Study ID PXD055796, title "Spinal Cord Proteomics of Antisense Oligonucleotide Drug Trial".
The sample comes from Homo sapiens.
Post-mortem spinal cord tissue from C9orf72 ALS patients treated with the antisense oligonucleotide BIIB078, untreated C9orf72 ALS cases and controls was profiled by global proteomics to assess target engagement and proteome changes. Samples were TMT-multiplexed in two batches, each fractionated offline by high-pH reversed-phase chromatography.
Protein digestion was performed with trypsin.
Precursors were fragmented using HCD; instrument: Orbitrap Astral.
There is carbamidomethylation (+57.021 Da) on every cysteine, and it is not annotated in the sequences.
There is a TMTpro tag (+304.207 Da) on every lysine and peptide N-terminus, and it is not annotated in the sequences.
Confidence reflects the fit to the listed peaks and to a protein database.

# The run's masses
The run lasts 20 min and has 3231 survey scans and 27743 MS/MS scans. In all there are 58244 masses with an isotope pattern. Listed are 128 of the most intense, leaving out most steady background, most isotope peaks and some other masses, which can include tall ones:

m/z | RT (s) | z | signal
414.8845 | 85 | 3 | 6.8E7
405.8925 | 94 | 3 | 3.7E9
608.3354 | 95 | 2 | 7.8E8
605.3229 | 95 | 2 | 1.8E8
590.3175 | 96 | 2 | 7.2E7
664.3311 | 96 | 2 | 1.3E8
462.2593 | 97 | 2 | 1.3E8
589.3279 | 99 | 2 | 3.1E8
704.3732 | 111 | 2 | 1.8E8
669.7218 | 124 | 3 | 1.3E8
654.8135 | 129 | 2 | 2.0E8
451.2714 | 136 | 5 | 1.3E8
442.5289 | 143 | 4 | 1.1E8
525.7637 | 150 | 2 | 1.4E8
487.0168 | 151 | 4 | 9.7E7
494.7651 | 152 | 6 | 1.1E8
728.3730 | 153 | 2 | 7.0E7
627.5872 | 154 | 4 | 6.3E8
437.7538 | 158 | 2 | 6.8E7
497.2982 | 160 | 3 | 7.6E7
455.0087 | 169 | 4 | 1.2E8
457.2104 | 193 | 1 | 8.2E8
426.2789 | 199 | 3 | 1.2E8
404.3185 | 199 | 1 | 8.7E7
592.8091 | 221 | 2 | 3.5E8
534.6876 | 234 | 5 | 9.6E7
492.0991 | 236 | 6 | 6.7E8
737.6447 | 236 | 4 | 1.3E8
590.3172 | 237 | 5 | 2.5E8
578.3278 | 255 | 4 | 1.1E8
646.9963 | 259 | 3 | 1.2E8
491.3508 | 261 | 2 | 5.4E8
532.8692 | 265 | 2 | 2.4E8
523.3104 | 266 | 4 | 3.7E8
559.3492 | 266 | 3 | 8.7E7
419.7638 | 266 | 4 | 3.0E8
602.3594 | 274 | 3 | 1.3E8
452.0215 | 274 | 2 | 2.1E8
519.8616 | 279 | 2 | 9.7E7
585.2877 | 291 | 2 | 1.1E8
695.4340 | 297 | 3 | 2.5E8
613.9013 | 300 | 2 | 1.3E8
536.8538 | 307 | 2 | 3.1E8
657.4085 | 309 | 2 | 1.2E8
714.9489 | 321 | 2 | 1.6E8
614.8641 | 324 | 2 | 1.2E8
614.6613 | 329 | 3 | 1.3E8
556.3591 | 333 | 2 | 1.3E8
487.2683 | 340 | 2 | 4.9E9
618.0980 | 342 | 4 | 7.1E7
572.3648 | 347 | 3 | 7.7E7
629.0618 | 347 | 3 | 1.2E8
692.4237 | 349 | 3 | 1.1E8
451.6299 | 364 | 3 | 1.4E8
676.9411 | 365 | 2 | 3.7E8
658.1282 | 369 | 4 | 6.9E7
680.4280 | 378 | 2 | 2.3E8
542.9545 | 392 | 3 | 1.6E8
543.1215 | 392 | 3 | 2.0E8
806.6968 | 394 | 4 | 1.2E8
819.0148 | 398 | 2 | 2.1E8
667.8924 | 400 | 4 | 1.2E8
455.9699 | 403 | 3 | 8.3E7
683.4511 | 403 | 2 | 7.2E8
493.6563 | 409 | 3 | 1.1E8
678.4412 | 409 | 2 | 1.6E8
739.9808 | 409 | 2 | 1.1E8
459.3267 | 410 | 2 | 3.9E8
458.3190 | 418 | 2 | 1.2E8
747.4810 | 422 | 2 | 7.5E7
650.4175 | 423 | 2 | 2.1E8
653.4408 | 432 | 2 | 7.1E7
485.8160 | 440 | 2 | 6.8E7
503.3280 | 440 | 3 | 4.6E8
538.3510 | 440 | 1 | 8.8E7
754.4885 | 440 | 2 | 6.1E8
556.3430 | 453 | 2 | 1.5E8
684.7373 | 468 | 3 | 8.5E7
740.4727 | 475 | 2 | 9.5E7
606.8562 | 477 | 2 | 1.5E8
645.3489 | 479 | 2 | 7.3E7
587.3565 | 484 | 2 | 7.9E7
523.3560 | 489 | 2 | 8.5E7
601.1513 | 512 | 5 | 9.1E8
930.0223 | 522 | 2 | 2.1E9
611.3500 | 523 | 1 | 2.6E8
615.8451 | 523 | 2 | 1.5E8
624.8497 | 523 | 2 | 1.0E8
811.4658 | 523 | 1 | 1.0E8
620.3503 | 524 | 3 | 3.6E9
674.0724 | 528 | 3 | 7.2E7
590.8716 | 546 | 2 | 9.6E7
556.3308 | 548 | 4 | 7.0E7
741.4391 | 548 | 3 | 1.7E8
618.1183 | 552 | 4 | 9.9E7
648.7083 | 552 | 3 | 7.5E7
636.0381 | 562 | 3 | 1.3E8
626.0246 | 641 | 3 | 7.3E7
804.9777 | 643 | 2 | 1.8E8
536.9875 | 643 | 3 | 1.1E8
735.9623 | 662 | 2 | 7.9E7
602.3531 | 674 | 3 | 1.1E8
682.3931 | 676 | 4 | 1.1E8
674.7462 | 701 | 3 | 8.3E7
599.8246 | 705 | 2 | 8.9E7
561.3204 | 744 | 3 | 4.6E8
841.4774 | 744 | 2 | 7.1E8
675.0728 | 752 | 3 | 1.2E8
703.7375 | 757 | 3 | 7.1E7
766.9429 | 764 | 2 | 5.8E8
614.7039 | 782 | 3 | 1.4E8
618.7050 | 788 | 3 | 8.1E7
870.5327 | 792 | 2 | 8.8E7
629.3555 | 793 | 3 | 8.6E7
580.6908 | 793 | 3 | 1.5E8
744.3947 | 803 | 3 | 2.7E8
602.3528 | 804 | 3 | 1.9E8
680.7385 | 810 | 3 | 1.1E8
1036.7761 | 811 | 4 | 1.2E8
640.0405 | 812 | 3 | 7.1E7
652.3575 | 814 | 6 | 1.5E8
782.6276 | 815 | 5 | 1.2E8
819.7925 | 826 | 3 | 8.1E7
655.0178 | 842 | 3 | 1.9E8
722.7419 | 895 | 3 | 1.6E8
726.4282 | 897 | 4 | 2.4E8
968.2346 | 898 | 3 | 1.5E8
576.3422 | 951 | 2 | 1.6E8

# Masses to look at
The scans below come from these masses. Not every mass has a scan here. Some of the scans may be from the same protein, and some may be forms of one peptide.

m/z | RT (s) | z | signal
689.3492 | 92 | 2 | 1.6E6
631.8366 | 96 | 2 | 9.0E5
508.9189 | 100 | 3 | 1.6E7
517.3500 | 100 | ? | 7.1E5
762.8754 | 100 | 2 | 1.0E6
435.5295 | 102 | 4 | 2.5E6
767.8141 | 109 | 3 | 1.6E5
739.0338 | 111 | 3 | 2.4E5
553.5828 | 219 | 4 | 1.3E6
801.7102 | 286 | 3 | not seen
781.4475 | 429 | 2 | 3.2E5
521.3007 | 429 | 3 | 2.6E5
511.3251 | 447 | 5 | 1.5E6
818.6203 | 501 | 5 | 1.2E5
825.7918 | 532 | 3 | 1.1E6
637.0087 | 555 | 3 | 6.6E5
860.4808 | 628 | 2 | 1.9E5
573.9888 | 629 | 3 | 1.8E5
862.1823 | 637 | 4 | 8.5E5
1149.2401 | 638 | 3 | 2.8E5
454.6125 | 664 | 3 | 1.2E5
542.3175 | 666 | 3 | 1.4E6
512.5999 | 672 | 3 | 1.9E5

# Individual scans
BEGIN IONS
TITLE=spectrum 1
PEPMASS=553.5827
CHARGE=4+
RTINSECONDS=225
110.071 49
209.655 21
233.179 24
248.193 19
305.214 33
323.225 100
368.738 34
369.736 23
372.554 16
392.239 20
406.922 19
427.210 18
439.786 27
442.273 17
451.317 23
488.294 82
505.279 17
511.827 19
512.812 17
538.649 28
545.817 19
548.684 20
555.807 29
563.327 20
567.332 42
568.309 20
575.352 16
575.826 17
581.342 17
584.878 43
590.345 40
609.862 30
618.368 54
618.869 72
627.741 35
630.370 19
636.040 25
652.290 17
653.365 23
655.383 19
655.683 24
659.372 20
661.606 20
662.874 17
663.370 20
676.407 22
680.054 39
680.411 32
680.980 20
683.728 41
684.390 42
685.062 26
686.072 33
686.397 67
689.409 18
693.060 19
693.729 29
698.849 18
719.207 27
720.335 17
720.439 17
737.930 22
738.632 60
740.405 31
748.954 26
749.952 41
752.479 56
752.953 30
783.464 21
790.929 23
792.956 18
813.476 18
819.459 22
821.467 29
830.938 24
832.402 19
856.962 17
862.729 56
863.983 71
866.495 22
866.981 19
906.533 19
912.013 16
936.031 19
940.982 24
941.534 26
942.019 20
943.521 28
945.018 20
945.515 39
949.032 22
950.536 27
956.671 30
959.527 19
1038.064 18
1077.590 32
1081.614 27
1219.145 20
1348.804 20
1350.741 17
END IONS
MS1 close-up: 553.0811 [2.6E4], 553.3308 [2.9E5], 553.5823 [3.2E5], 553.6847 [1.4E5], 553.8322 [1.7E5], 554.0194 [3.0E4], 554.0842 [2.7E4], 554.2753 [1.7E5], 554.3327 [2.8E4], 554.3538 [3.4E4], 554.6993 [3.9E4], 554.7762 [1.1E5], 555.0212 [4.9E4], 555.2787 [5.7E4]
Best candidate: no confident match

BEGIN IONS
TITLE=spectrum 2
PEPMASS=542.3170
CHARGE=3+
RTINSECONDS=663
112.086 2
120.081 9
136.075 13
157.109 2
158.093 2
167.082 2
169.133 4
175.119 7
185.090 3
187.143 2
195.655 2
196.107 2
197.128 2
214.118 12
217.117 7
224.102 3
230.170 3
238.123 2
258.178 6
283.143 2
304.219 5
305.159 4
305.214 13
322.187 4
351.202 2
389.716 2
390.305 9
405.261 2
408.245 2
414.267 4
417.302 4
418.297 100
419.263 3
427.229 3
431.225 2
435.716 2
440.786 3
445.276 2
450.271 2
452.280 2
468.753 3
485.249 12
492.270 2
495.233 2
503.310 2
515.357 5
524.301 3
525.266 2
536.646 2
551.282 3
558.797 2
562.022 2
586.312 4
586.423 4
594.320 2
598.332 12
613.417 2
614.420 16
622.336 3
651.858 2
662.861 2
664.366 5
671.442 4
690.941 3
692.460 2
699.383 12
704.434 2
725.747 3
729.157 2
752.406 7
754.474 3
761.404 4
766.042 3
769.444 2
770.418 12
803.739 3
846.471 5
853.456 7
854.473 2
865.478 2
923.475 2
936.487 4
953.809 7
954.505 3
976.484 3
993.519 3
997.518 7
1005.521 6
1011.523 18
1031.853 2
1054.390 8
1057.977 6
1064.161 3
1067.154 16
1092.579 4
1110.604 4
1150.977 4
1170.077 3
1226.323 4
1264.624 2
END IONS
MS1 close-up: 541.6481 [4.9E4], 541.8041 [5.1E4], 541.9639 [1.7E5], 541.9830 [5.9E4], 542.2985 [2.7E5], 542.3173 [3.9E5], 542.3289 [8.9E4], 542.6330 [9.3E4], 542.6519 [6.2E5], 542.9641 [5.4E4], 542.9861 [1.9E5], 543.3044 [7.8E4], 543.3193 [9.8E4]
Best candidate: LPVGTT[Dehydrated]ATLYFR (favoured, 80%) or LPVGT[Dehydrated]TATLYFR (outside chance, 10%)
These differ only in where the modification sits.
From: Very-long-chain enoyl-CoA reductase (TECR, Q9NZ01)
Marked peaks (best match):
b1 418.297
y9 1011.523
b3 614.420
Imm-Y 136.075
tag ion 305.214
y4 598.332
y3 485.249
y6 770.418
y5 699.383
Imm-F 120.081
a1 390.305
y7 853.456
y1 175.119
y6-H2O 752.406
b2 515.357
b4 671.442
y8-H2O 936.487
PV-CO internal 169.133
y2-NH3 305.159
y2 322.187
a3 586.423
y10 1110.604
y10-H2O 1092.579
y9-H2O 993.519
y8-H2O++ 468.753
y8 954.505
TT[Dehydrated] internal 185.090
b5-H2O 754.474
y7++ 427.229
PV internal 197.128
y1-NH3 158.093
y1-H2O 157.109
parent-NH3+++ 536.646
TT[Dehydrated]-H2O internal 167.082
Imm-R-NH3 112.086

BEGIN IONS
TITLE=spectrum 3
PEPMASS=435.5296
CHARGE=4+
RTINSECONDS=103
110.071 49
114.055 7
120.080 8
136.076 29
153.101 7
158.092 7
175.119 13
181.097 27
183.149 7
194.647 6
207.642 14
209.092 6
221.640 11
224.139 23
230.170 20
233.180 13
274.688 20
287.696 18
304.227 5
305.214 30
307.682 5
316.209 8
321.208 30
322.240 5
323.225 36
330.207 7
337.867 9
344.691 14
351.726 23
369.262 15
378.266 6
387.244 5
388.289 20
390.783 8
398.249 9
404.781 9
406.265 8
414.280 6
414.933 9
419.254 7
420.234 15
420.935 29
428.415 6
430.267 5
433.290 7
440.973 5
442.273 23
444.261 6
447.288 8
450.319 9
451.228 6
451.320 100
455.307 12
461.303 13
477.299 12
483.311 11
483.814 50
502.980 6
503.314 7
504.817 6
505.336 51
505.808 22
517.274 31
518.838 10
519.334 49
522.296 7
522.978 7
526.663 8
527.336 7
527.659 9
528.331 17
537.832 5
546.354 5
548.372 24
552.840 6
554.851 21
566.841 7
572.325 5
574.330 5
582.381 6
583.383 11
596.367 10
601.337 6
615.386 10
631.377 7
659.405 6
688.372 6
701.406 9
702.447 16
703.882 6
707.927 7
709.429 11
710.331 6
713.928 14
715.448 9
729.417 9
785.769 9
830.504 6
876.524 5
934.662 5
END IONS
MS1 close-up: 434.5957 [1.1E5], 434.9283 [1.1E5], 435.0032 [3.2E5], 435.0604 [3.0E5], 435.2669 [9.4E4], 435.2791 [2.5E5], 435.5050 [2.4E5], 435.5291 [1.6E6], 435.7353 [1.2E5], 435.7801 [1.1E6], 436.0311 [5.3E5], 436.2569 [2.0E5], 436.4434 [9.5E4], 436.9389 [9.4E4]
Best candidate: KQTQPPK (uncertain, 60%) or other (uncertain, 40%)
From: Spermatid maturation protein 1 (SPEM1, Q8N4L4), if the peptide is right
Marked peaks:
y1 451.320
b3++ 483.814
tag ion 305.214
y2 548.372
y2++ 274.688
b1++ 369.262
b5++ 596.367
b2++ 433.290
y4++ 387.244

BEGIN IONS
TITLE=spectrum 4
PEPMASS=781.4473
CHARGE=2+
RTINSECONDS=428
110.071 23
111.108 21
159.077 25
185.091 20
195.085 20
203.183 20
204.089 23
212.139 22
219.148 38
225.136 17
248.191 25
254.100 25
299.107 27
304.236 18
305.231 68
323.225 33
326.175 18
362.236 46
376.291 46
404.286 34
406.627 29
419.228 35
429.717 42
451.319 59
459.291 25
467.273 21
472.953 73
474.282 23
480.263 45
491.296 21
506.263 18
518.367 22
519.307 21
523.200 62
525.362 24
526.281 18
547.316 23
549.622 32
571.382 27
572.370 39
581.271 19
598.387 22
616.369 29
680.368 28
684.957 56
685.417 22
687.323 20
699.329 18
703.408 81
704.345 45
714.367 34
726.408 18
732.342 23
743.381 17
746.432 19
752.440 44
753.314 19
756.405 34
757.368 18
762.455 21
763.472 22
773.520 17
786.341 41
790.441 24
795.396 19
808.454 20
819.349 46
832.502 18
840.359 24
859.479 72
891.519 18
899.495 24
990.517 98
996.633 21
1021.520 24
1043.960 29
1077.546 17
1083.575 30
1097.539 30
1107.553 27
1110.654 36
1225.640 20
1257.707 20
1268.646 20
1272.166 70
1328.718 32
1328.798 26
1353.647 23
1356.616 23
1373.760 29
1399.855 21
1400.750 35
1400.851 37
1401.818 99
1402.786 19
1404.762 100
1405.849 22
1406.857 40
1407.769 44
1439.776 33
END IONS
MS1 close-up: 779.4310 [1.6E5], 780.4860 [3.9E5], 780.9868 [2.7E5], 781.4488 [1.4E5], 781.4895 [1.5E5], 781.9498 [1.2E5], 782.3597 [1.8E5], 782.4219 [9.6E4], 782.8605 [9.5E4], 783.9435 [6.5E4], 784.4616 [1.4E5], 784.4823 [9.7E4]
Best candidate: GPLMSSSFK (secure, 99%)
From: Ras GTPase-activating protein 4 (RASA4, O43374) (or a close relative)
Marked peaks:
y6 990.517
b4 703.408
y5 859.479
y1 451.319
b1 362.236
b3 572.370
b2 459.291
b5 790.441
y2 598.387
y3 685.417

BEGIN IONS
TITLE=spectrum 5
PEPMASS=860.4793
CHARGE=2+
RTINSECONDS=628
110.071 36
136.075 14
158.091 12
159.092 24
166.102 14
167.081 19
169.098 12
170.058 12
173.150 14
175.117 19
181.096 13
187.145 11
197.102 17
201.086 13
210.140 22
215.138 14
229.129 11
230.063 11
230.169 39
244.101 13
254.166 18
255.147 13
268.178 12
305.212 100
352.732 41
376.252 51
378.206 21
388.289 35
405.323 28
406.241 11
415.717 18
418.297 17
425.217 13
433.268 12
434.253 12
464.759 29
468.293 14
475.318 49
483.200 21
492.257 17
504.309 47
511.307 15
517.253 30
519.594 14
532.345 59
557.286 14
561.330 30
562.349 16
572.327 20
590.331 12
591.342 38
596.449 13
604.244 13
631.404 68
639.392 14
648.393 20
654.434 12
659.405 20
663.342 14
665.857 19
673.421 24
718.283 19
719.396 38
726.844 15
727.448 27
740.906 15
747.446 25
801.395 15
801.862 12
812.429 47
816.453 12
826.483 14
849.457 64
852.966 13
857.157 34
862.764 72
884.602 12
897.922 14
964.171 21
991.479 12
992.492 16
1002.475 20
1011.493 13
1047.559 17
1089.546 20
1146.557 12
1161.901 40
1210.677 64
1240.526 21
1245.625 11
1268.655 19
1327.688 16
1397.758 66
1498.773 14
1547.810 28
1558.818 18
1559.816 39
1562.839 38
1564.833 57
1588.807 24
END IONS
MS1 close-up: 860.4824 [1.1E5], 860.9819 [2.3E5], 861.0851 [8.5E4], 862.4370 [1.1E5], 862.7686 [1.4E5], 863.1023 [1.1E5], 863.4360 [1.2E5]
Best candidate: AVGVPALGFSPMNR (probable, 90%)
From: Aminoacylase-1 (ACY1, Q03154)
Marked peaks:
tag ion 305.212
b4 631.404
b3 532.345
b1 376.252
b2 475.318
y4 517.253
y10 1089.546
y1 175.117
y13-NH3 1327.688
y9 992.492
y1-NH3 158.091
y12 1245.625

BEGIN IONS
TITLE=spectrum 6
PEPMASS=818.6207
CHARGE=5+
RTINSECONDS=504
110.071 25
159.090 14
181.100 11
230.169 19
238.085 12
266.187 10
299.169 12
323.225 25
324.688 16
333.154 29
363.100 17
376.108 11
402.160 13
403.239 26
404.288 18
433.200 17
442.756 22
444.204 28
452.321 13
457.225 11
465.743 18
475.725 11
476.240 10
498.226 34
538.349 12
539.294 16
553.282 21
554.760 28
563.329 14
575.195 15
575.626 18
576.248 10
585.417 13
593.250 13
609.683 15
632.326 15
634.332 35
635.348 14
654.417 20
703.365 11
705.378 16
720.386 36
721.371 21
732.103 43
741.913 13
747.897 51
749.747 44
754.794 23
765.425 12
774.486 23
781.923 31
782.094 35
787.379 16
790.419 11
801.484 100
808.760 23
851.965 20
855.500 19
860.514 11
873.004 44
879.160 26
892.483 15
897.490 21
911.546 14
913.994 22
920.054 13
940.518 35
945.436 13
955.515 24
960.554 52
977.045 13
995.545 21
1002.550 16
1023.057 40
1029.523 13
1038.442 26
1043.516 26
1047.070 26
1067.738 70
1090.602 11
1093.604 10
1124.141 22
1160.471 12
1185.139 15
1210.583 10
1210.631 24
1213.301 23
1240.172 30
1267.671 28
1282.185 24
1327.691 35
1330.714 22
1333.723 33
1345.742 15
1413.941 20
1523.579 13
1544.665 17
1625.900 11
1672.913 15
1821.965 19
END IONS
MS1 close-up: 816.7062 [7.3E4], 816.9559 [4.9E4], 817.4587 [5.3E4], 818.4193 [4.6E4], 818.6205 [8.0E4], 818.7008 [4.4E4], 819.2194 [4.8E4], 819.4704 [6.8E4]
Best candidate: unidentified

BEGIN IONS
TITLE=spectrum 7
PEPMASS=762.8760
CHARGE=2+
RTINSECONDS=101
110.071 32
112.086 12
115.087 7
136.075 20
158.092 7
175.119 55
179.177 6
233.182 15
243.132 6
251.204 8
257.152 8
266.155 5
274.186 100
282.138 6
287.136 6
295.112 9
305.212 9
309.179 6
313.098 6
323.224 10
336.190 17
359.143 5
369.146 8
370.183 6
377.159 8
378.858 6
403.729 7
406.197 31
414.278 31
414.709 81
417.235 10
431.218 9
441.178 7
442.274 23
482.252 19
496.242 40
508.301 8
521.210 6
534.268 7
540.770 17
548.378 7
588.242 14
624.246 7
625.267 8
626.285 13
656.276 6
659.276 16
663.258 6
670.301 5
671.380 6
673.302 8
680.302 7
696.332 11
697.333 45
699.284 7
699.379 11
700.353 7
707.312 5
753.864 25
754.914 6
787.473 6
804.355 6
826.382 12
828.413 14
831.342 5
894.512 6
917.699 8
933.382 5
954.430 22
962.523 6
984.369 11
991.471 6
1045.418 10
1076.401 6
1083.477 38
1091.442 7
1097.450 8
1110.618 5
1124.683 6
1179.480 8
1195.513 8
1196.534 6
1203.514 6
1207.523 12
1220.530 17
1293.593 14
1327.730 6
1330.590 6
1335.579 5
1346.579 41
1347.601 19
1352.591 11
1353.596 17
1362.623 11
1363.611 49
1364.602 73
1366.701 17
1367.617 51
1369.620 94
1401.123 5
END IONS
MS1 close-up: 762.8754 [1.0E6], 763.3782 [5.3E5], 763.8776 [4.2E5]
Best candidate: HEQEYMEVR (secure, 99%)
From: Transmembrane emp24 domain-containing protein 2 (TMED2, Q15363)
Marked peaks:
y2 274.186
b4++ 414.709
y1 175.119
y5 697.333
b5++ 496.242
y8 1083.477
Imm-H 110.071
a1 414.278
b4-NH3++ 406.197
parent-H2O++ 753.864
b1 442.274
y7 954.430
Imm-Y 136.075
b4 828.413
b7++ 626.285
Imm-R-NH3 112.086
y6 826.382
b3 699.379
tag ion 305.212
y5-NH3 680.302
y4 534.268
y1-NH3 158.092
a3 671.380
b5 991.471

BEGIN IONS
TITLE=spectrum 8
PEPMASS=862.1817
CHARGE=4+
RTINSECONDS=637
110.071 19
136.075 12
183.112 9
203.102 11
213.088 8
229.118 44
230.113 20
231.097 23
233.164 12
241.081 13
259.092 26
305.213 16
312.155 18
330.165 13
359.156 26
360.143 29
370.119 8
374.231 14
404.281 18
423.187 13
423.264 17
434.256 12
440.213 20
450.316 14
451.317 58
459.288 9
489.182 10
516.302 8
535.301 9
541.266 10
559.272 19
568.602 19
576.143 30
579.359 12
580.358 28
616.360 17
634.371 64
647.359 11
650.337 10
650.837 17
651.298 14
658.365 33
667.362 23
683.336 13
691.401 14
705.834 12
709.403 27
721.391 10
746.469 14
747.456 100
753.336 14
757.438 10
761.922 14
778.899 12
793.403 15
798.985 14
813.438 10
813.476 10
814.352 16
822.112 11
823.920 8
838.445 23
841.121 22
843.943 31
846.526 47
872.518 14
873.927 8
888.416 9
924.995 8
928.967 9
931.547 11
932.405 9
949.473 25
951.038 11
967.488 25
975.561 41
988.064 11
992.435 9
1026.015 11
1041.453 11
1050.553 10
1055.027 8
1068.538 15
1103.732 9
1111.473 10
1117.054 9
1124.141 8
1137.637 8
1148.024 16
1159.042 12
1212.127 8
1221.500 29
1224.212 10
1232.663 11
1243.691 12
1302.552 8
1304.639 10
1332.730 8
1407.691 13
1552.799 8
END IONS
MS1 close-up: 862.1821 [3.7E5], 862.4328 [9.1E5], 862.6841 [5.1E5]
Best candidate: ETVIVEEQTEETQVTEEVTEEEEK (secure, 99%)
From: Neurofilament heavy polypeptide (NEFH, P12036)
Marked peaks:
b4 747.456
b3 634.371
y1 451.317
b5 846.526
b6 975.561
y2 580.358
y3 709.403
EQT internal 359.156
y5 967.488
y5-H2O 949.473
y4 838.445
VTE-H2O internal 312.155
b3-H2O 616.360
tag ion 305.213
y6 1068.538
y3-H2O 691.401
VTE internal 330.165
y9-H2O 1407.691
b1 434.256
b8 1232.663
TEEE internal 489.182
b2 535.301

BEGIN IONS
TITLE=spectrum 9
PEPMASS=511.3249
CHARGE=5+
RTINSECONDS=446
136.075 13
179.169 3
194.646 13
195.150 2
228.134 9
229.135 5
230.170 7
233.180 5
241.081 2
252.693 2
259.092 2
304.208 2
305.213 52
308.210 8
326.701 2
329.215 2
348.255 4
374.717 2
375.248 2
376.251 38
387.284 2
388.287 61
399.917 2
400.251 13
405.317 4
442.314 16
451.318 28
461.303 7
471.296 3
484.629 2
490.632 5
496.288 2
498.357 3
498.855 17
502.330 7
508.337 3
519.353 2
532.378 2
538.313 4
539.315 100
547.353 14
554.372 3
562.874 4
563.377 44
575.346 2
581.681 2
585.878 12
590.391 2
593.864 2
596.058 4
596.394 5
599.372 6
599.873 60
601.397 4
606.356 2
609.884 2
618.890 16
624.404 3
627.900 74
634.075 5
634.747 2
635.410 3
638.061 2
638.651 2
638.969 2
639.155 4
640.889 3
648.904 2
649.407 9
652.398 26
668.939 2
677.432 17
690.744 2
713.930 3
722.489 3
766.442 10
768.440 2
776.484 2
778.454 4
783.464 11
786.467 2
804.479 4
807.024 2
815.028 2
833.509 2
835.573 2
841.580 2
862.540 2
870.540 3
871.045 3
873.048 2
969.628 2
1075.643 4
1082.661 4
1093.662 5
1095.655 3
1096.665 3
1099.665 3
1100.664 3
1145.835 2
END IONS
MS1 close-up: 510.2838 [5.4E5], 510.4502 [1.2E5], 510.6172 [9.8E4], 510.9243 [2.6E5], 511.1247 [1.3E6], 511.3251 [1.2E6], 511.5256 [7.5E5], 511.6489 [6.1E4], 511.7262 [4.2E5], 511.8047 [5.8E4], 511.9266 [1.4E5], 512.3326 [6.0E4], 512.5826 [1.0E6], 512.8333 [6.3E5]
Best candidate: AYINKVEELKK via the M+1 peak (secure, 99%)
From: Acyl-CoA-binding protein (DBI, P07108)
Marked peaks:
b2 539.315
y5++ 627.900
b5++ 599.873
tag ion 305.213
y4++ 563.377
b1 376.251
y1 451.318
b3 652.398
y3++ 498.855
y6++ 677.432
y2++ 442.314
y5-H2O++ 618.890
NK internal 547.353
Imm-Y 136.075
b4 766.442
b6++ 649.407
IN internal 228.134
y8+++ 634.075
y7+++ 13C 596.394
b8++ 778.454
a1 348.255
EELK internal 804.479
y7+++ 596.058
b7++ 713.930
a3 624.404
b6-NH3++ 640.889
y4-H2O++ 554.372
EE-H2O internal 241.081
EE internal 259.092
NK-CO internal 519.353
KV internal 532.378
parent++++ 638.651

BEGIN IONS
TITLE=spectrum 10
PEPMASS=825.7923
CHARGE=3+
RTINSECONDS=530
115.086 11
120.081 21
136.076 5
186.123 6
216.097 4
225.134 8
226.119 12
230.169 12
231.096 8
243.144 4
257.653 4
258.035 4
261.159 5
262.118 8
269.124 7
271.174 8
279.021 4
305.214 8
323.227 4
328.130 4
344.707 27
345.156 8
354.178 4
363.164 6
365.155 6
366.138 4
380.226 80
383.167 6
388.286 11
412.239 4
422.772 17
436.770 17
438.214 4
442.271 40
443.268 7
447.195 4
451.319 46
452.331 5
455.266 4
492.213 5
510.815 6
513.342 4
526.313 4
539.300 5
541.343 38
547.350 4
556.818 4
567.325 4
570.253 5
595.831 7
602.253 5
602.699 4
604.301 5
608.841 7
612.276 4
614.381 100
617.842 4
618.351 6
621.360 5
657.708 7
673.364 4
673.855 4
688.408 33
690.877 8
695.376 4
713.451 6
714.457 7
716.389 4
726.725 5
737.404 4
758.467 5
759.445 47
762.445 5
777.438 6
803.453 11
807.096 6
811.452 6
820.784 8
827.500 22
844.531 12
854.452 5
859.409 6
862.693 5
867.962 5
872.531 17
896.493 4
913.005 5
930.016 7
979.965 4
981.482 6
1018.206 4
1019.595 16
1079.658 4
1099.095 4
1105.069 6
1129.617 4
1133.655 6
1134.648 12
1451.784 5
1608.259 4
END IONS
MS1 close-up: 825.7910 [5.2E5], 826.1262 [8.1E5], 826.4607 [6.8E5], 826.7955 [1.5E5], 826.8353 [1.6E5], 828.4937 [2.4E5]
Best candidate: HVFAIFNTEQ[Deamidated]RNVYK (uncertain, 45%) or HVFAIFNTEQRN[Deamidated]VYK (uncertain, 45%)
From: Dynamin-2 (DNM2, P50570)
Marked peaks (best match):
y2 614.381
b4++ 380.226
b4 759.445
y1 451.319
b1 442.271
b2 541.343
b3 688.408
b3++ 344.707
y4 827.500
Imm-F 120.081
b5++ 436.770
b5 872.531
b6 1019.595
a5 844.531
FNT-H2O internal 345.156
b2++ 271.174
TE internal 231.096
FN internal 262.118
tag ion 305.214
b8-H2O++ 608.841
FNT internal 363.164
y3 713.451
Imm-Y 136.076
IF internal 261.159
NT internal 216.097
b9-H2O++ 673.364
b9-NH3++ 673.855
b8++ 617.842
b7++ 567.325
y6++ 556.818
a2 513.342

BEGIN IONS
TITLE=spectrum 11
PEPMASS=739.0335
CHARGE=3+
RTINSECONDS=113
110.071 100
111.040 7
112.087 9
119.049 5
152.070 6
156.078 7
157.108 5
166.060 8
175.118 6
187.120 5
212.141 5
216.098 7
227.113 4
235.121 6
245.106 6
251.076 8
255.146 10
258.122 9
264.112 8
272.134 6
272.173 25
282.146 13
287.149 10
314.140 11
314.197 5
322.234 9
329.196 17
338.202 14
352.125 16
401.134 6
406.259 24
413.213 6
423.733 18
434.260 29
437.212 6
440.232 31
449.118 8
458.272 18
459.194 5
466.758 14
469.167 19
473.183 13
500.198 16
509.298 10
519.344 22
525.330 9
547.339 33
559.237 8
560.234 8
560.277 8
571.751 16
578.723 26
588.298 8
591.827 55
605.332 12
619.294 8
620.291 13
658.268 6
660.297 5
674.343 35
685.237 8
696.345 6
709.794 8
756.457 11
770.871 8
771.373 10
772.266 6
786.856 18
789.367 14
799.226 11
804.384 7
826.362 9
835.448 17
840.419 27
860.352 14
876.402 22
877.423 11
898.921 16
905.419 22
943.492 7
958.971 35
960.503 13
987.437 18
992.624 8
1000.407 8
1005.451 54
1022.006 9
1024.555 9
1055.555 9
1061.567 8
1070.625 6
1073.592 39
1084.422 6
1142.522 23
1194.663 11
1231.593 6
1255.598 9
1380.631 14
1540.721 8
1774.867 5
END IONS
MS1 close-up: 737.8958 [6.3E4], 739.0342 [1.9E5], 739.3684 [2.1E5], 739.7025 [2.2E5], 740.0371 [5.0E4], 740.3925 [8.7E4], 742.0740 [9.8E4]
Best candidate: EIQNGNLHESDSESVPR (secure, 99%)
From: Kinectin (KTN1, Q86UP2)
Marked peaks:
Imm-H 110.071
y9 1005.451
b7 1073.592
y6 674.343
b2 547.339
b1 434.260
y2 272.173
a1 406.259
y10 1142.522
a2 519.344
y8 876.402
HESD internal 469.167
y4 458.272
y9-H2O 987.437
y10++ 571.751
y7 789.367
b6 960.503
y2-NH3 255.146
b11++ 771.373
y11 1255.598
y15-NH3++ 826.362
Imm-R-NH3 112.087
y14 1540.721
y11-H2O++ 619.294
b6-NH3 943.492
IQNG internal 413.213
y1 175.118
y1-H2O 157.108

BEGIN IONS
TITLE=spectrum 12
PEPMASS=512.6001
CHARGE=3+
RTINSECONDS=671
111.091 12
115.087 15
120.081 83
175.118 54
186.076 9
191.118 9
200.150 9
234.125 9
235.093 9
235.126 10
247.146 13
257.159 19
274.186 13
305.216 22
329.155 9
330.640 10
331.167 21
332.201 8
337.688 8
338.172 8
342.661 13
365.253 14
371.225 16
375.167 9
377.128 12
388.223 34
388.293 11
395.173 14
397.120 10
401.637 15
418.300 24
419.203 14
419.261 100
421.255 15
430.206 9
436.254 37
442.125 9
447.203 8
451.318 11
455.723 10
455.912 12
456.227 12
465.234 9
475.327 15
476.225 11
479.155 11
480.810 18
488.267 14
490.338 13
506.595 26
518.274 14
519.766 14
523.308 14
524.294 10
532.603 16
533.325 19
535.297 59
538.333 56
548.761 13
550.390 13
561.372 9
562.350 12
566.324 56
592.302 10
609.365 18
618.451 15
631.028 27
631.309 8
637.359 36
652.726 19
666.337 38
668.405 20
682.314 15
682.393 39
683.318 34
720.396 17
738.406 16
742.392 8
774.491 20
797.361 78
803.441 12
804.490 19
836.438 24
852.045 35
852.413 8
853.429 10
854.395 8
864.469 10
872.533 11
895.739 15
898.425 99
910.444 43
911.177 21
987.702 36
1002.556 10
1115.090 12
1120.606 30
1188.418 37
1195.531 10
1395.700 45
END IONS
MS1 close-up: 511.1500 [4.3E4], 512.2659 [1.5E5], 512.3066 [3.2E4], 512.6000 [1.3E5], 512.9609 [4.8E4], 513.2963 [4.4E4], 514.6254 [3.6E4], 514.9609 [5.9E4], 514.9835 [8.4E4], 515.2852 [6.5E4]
Best candidate: NFATMMNFVR via the M+1 peak (secure, 99%)
From: Integrin alpha-X (ITGAX, P20702)
Marked peaks:
b1 419.261
y7 898.425
Imm-F 120.081
y4 535.297
a2 538.333
b2 566.324
y1 175.118
y5 666.337
b3 637.359
tag ion 305.216
y2-NH3 257.159
a3 609.365
b4-H2O 720.396
b4 738.406
y3 421.255
y4-NH3 518.274
y2 274.186
MMN internal 377.128
y8-H2O++ 476.225
b5-NH3 852.413

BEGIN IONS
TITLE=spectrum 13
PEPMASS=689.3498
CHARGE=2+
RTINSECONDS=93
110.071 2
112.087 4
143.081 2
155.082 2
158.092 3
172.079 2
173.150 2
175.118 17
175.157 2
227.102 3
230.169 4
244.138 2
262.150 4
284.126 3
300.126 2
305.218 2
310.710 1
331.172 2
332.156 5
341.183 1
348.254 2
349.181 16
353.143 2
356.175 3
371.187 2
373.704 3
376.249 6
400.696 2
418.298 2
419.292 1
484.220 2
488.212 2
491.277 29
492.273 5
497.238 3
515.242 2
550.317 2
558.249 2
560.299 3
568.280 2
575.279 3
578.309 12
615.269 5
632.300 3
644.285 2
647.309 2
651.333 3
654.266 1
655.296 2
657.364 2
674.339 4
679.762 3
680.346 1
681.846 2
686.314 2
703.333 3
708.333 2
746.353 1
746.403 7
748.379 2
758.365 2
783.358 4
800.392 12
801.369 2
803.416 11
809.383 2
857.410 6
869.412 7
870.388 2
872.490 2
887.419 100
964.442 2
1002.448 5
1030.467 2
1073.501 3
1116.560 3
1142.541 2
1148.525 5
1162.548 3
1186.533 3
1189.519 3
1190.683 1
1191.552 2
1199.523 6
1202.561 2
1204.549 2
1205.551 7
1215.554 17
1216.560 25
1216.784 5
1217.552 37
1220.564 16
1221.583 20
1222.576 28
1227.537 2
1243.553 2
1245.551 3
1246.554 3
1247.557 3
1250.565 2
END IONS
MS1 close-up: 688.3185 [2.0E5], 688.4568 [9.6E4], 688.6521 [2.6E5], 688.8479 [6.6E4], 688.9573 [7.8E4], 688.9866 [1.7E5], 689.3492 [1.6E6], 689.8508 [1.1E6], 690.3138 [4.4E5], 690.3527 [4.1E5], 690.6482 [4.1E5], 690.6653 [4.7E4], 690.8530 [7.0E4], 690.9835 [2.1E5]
Best candidate: ADSPAGPESSR (secure, 99%)
From: Centrosomal protein of 170 kDa protein B (CEP170B, Q9Y4F5)
Marked peaks:
y9 887.419
b2 491.277
y1 175.118
y3 349.181
y8 800.392
b3 578.309
b6 803.416
y9-H2O 869.412
b5 746.403
b1 376.249
y3-NH3 332.156
y10 1002.448
y6-NH3 615.269
y8-NH3 783.358
y2 262.150
Imm-R-NH3 112.087
GPE internal 284.126
y6 632.300
b9 1116.560
y1-NH3 158.092
y7 703.333
b3-H2O 560.299
y5 575.279
PE internal 227.102
a1 348.254
y3-H2O 331.172
y5-NH3 558.249
y9-NH3 870.388
GP internal 155.082
y2-H2O 244.138
y7-NH3 686.314
b4-H2O 657.364
y8++ 400.696
a3 550.317
parent-H2O++ 680.346

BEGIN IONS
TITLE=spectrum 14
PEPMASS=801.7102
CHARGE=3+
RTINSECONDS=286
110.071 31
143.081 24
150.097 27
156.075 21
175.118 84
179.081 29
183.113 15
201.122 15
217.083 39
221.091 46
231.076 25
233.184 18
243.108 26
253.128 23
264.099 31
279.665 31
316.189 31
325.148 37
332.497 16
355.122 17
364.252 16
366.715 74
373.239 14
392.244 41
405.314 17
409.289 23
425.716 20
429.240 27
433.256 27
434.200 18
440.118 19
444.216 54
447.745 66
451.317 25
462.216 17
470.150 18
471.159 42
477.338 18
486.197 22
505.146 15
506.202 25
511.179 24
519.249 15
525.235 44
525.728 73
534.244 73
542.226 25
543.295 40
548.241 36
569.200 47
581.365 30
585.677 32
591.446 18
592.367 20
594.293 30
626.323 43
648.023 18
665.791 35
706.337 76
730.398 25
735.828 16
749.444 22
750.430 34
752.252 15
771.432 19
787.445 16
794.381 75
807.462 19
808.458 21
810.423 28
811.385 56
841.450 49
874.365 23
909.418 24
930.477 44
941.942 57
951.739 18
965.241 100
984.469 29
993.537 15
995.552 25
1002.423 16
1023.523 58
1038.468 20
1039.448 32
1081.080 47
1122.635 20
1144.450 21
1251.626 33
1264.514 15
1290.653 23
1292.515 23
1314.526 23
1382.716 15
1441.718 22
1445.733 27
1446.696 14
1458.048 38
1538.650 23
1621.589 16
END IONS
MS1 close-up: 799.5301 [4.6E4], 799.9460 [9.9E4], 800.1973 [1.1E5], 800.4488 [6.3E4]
Best candidate: SLSTGGSEVENEDAGFSAADR (secure, 99%)
From: TBC1 domain family member 14 (TBC1D14, Q9P2M4)
Marked peaks:
y1 175.118
y8 794.381
b8 1023.523
b1 392.244
y6-NH3++ 325.148
b5 750.430
b10 1251.626
y9 909.418
b3 592.367
y10 1038.468
b6 807.462
a2 477.338
a1 364.252
y12-NH3 1264.514
y5 519.249

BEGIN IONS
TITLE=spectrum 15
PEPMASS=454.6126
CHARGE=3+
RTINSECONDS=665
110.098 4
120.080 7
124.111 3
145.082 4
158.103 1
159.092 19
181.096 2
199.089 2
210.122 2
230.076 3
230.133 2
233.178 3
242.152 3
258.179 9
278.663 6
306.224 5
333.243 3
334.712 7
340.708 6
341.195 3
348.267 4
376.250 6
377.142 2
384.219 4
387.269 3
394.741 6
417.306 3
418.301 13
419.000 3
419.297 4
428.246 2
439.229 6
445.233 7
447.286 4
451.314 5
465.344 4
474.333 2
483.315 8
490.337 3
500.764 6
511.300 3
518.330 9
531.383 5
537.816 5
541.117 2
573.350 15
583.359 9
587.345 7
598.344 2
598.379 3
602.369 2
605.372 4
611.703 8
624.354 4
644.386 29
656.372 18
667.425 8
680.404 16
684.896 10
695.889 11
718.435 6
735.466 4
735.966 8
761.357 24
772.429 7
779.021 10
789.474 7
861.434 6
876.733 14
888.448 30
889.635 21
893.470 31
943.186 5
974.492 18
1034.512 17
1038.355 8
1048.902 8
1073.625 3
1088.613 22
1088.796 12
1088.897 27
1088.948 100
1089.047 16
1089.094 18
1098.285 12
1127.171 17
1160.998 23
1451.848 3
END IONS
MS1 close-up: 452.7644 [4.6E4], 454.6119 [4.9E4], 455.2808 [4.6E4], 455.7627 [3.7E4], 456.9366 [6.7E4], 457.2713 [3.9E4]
Best candidate: AAASLAWVLR (probable, 90%)
From: Calmodulin-regulated spectrin-associated protein 3 (CAMSAP3, Q9P1Y5)
Marked peaks:
y5 644.386
Imm-W 159.092
y4 573.350
b3 518.330
b6 789.474
b4-H2O 587.345
b1 376.250
y4-NH3++ 278.663
b5 718.435
a2 419.297
b2 447.286
y3 387.269

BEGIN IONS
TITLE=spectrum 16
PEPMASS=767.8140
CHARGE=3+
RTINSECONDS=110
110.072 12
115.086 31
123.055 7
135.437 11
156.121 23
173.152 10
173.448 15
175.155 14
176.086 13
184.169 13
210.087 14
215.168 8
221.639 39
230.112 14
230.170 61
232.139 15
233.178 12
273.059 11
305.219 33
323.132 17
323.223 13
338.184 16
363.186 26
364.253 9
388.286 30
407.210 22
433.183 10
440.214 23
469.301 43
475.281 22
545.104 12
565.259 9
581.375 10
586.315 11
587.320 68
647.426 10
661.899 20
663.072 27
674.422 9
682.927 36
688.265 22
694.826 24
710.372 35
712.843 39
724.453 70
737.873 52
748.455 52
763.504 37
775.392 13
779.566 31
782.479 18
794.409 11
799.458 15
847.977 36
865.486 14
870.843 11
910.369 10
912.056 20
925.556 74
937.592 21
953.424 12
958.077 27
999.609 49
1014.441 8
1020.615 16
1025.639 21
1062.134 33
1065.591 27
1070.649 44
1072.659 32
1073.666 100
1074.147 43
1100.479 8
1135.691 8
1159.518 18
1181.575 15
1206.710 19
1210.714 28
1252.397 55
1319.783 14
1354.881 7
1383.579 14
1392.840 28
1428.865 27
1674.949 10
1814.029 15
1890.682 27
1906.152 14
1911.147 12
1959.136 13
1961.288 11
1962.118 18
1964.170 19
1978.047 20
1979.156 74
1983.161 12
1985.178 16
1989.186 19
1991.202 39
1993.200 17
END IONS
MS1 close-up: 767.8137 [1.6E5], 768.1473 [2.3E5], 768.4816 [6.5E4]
Best candidate: AKEPSKPAEK (uncertain, 60%) or other (uncertain, 40%)
From: Neurofilament heavy polypeptide (NEFH, P12036), if the peptide is right
Marked peaks:
y4 748.455
b3++ 469.301
y7++ 682.927
b3 937.592
y7-NH3++ 674.422

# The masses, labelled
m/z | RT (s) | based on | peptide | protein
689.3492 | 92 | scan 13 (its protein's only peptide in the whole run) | ADSPAGPESSR | CEP170B (rests on one peptide)
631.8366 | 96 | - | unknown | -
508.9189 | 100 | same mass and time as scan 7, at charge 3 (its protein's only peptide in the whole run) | HEQEYMEVR | TMED2 (rests on one peptide)
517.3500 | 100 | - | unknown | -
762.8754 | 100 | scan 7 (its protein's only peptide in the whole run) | HEQEYMEVR | TMED2 (rests on one peptide)
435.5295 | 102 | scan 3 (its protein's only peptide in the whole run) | KQTQPPK (uncertain) | SPEM1, if the peptide is right (rests on one peptide)
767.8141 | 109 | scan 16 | AKEPSKPAEK (uncertain) | NEFH, if the peptide is right
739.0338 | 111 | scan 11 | EIQNGNLHESDSESVPR | KTN1
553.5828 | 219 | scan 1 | unknown | -
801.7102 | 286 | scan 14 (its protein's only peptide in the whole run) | SLSTGGSEVENEDAGFSAADR | TBC1D14 (rests on one peptide)
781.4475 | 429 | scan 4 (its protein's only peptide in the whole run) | GPLMSSSFK | RASA4 (or a close relative) (rests on one peptide)
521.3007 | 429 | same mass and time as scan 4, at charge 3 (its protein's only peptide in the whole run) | GPLMSSSFK | RASA4 (or a close relative) (rests on one peptide)
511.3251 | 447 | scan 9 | AYINKVEELKK via the M+1 peak | DBI
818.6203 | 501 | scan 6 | unknown | -
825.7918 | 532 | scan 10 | HVFAIFNTEQ[Deamidated]RNVYK (uncertain) | DNM2
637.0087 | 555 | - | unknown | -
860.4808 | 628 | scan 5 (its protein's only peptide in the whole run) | AVGVPALGFSPMNR | ACY1 (rests on one peptide)
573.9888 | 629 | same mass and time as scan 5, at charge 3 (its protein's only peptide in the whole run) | AVGVPALGFSPMNR | ACY1 (rests on one peptide)
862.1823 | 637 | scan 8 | ETVIVEEQTEETQVTEEVTEEEEK | NEFH
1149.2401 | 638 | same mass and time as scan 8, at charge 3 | ETVIVEEQTEETQVTEEVTEEEEK | NEFH
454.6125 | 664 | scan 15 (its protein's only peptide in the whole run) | AAASLAWVLR | CAMSAP3 (rests on one peptide)
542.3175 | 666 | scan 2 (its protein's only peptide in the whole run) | LPVGTT[Dehydrated]ATLYFR (site uncertain) | TECR (rests on one peptide)
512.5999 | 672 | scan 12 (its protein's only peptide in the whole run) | NFATMMNFVR via the M+1 peak | ITGAX (rests on one peptide)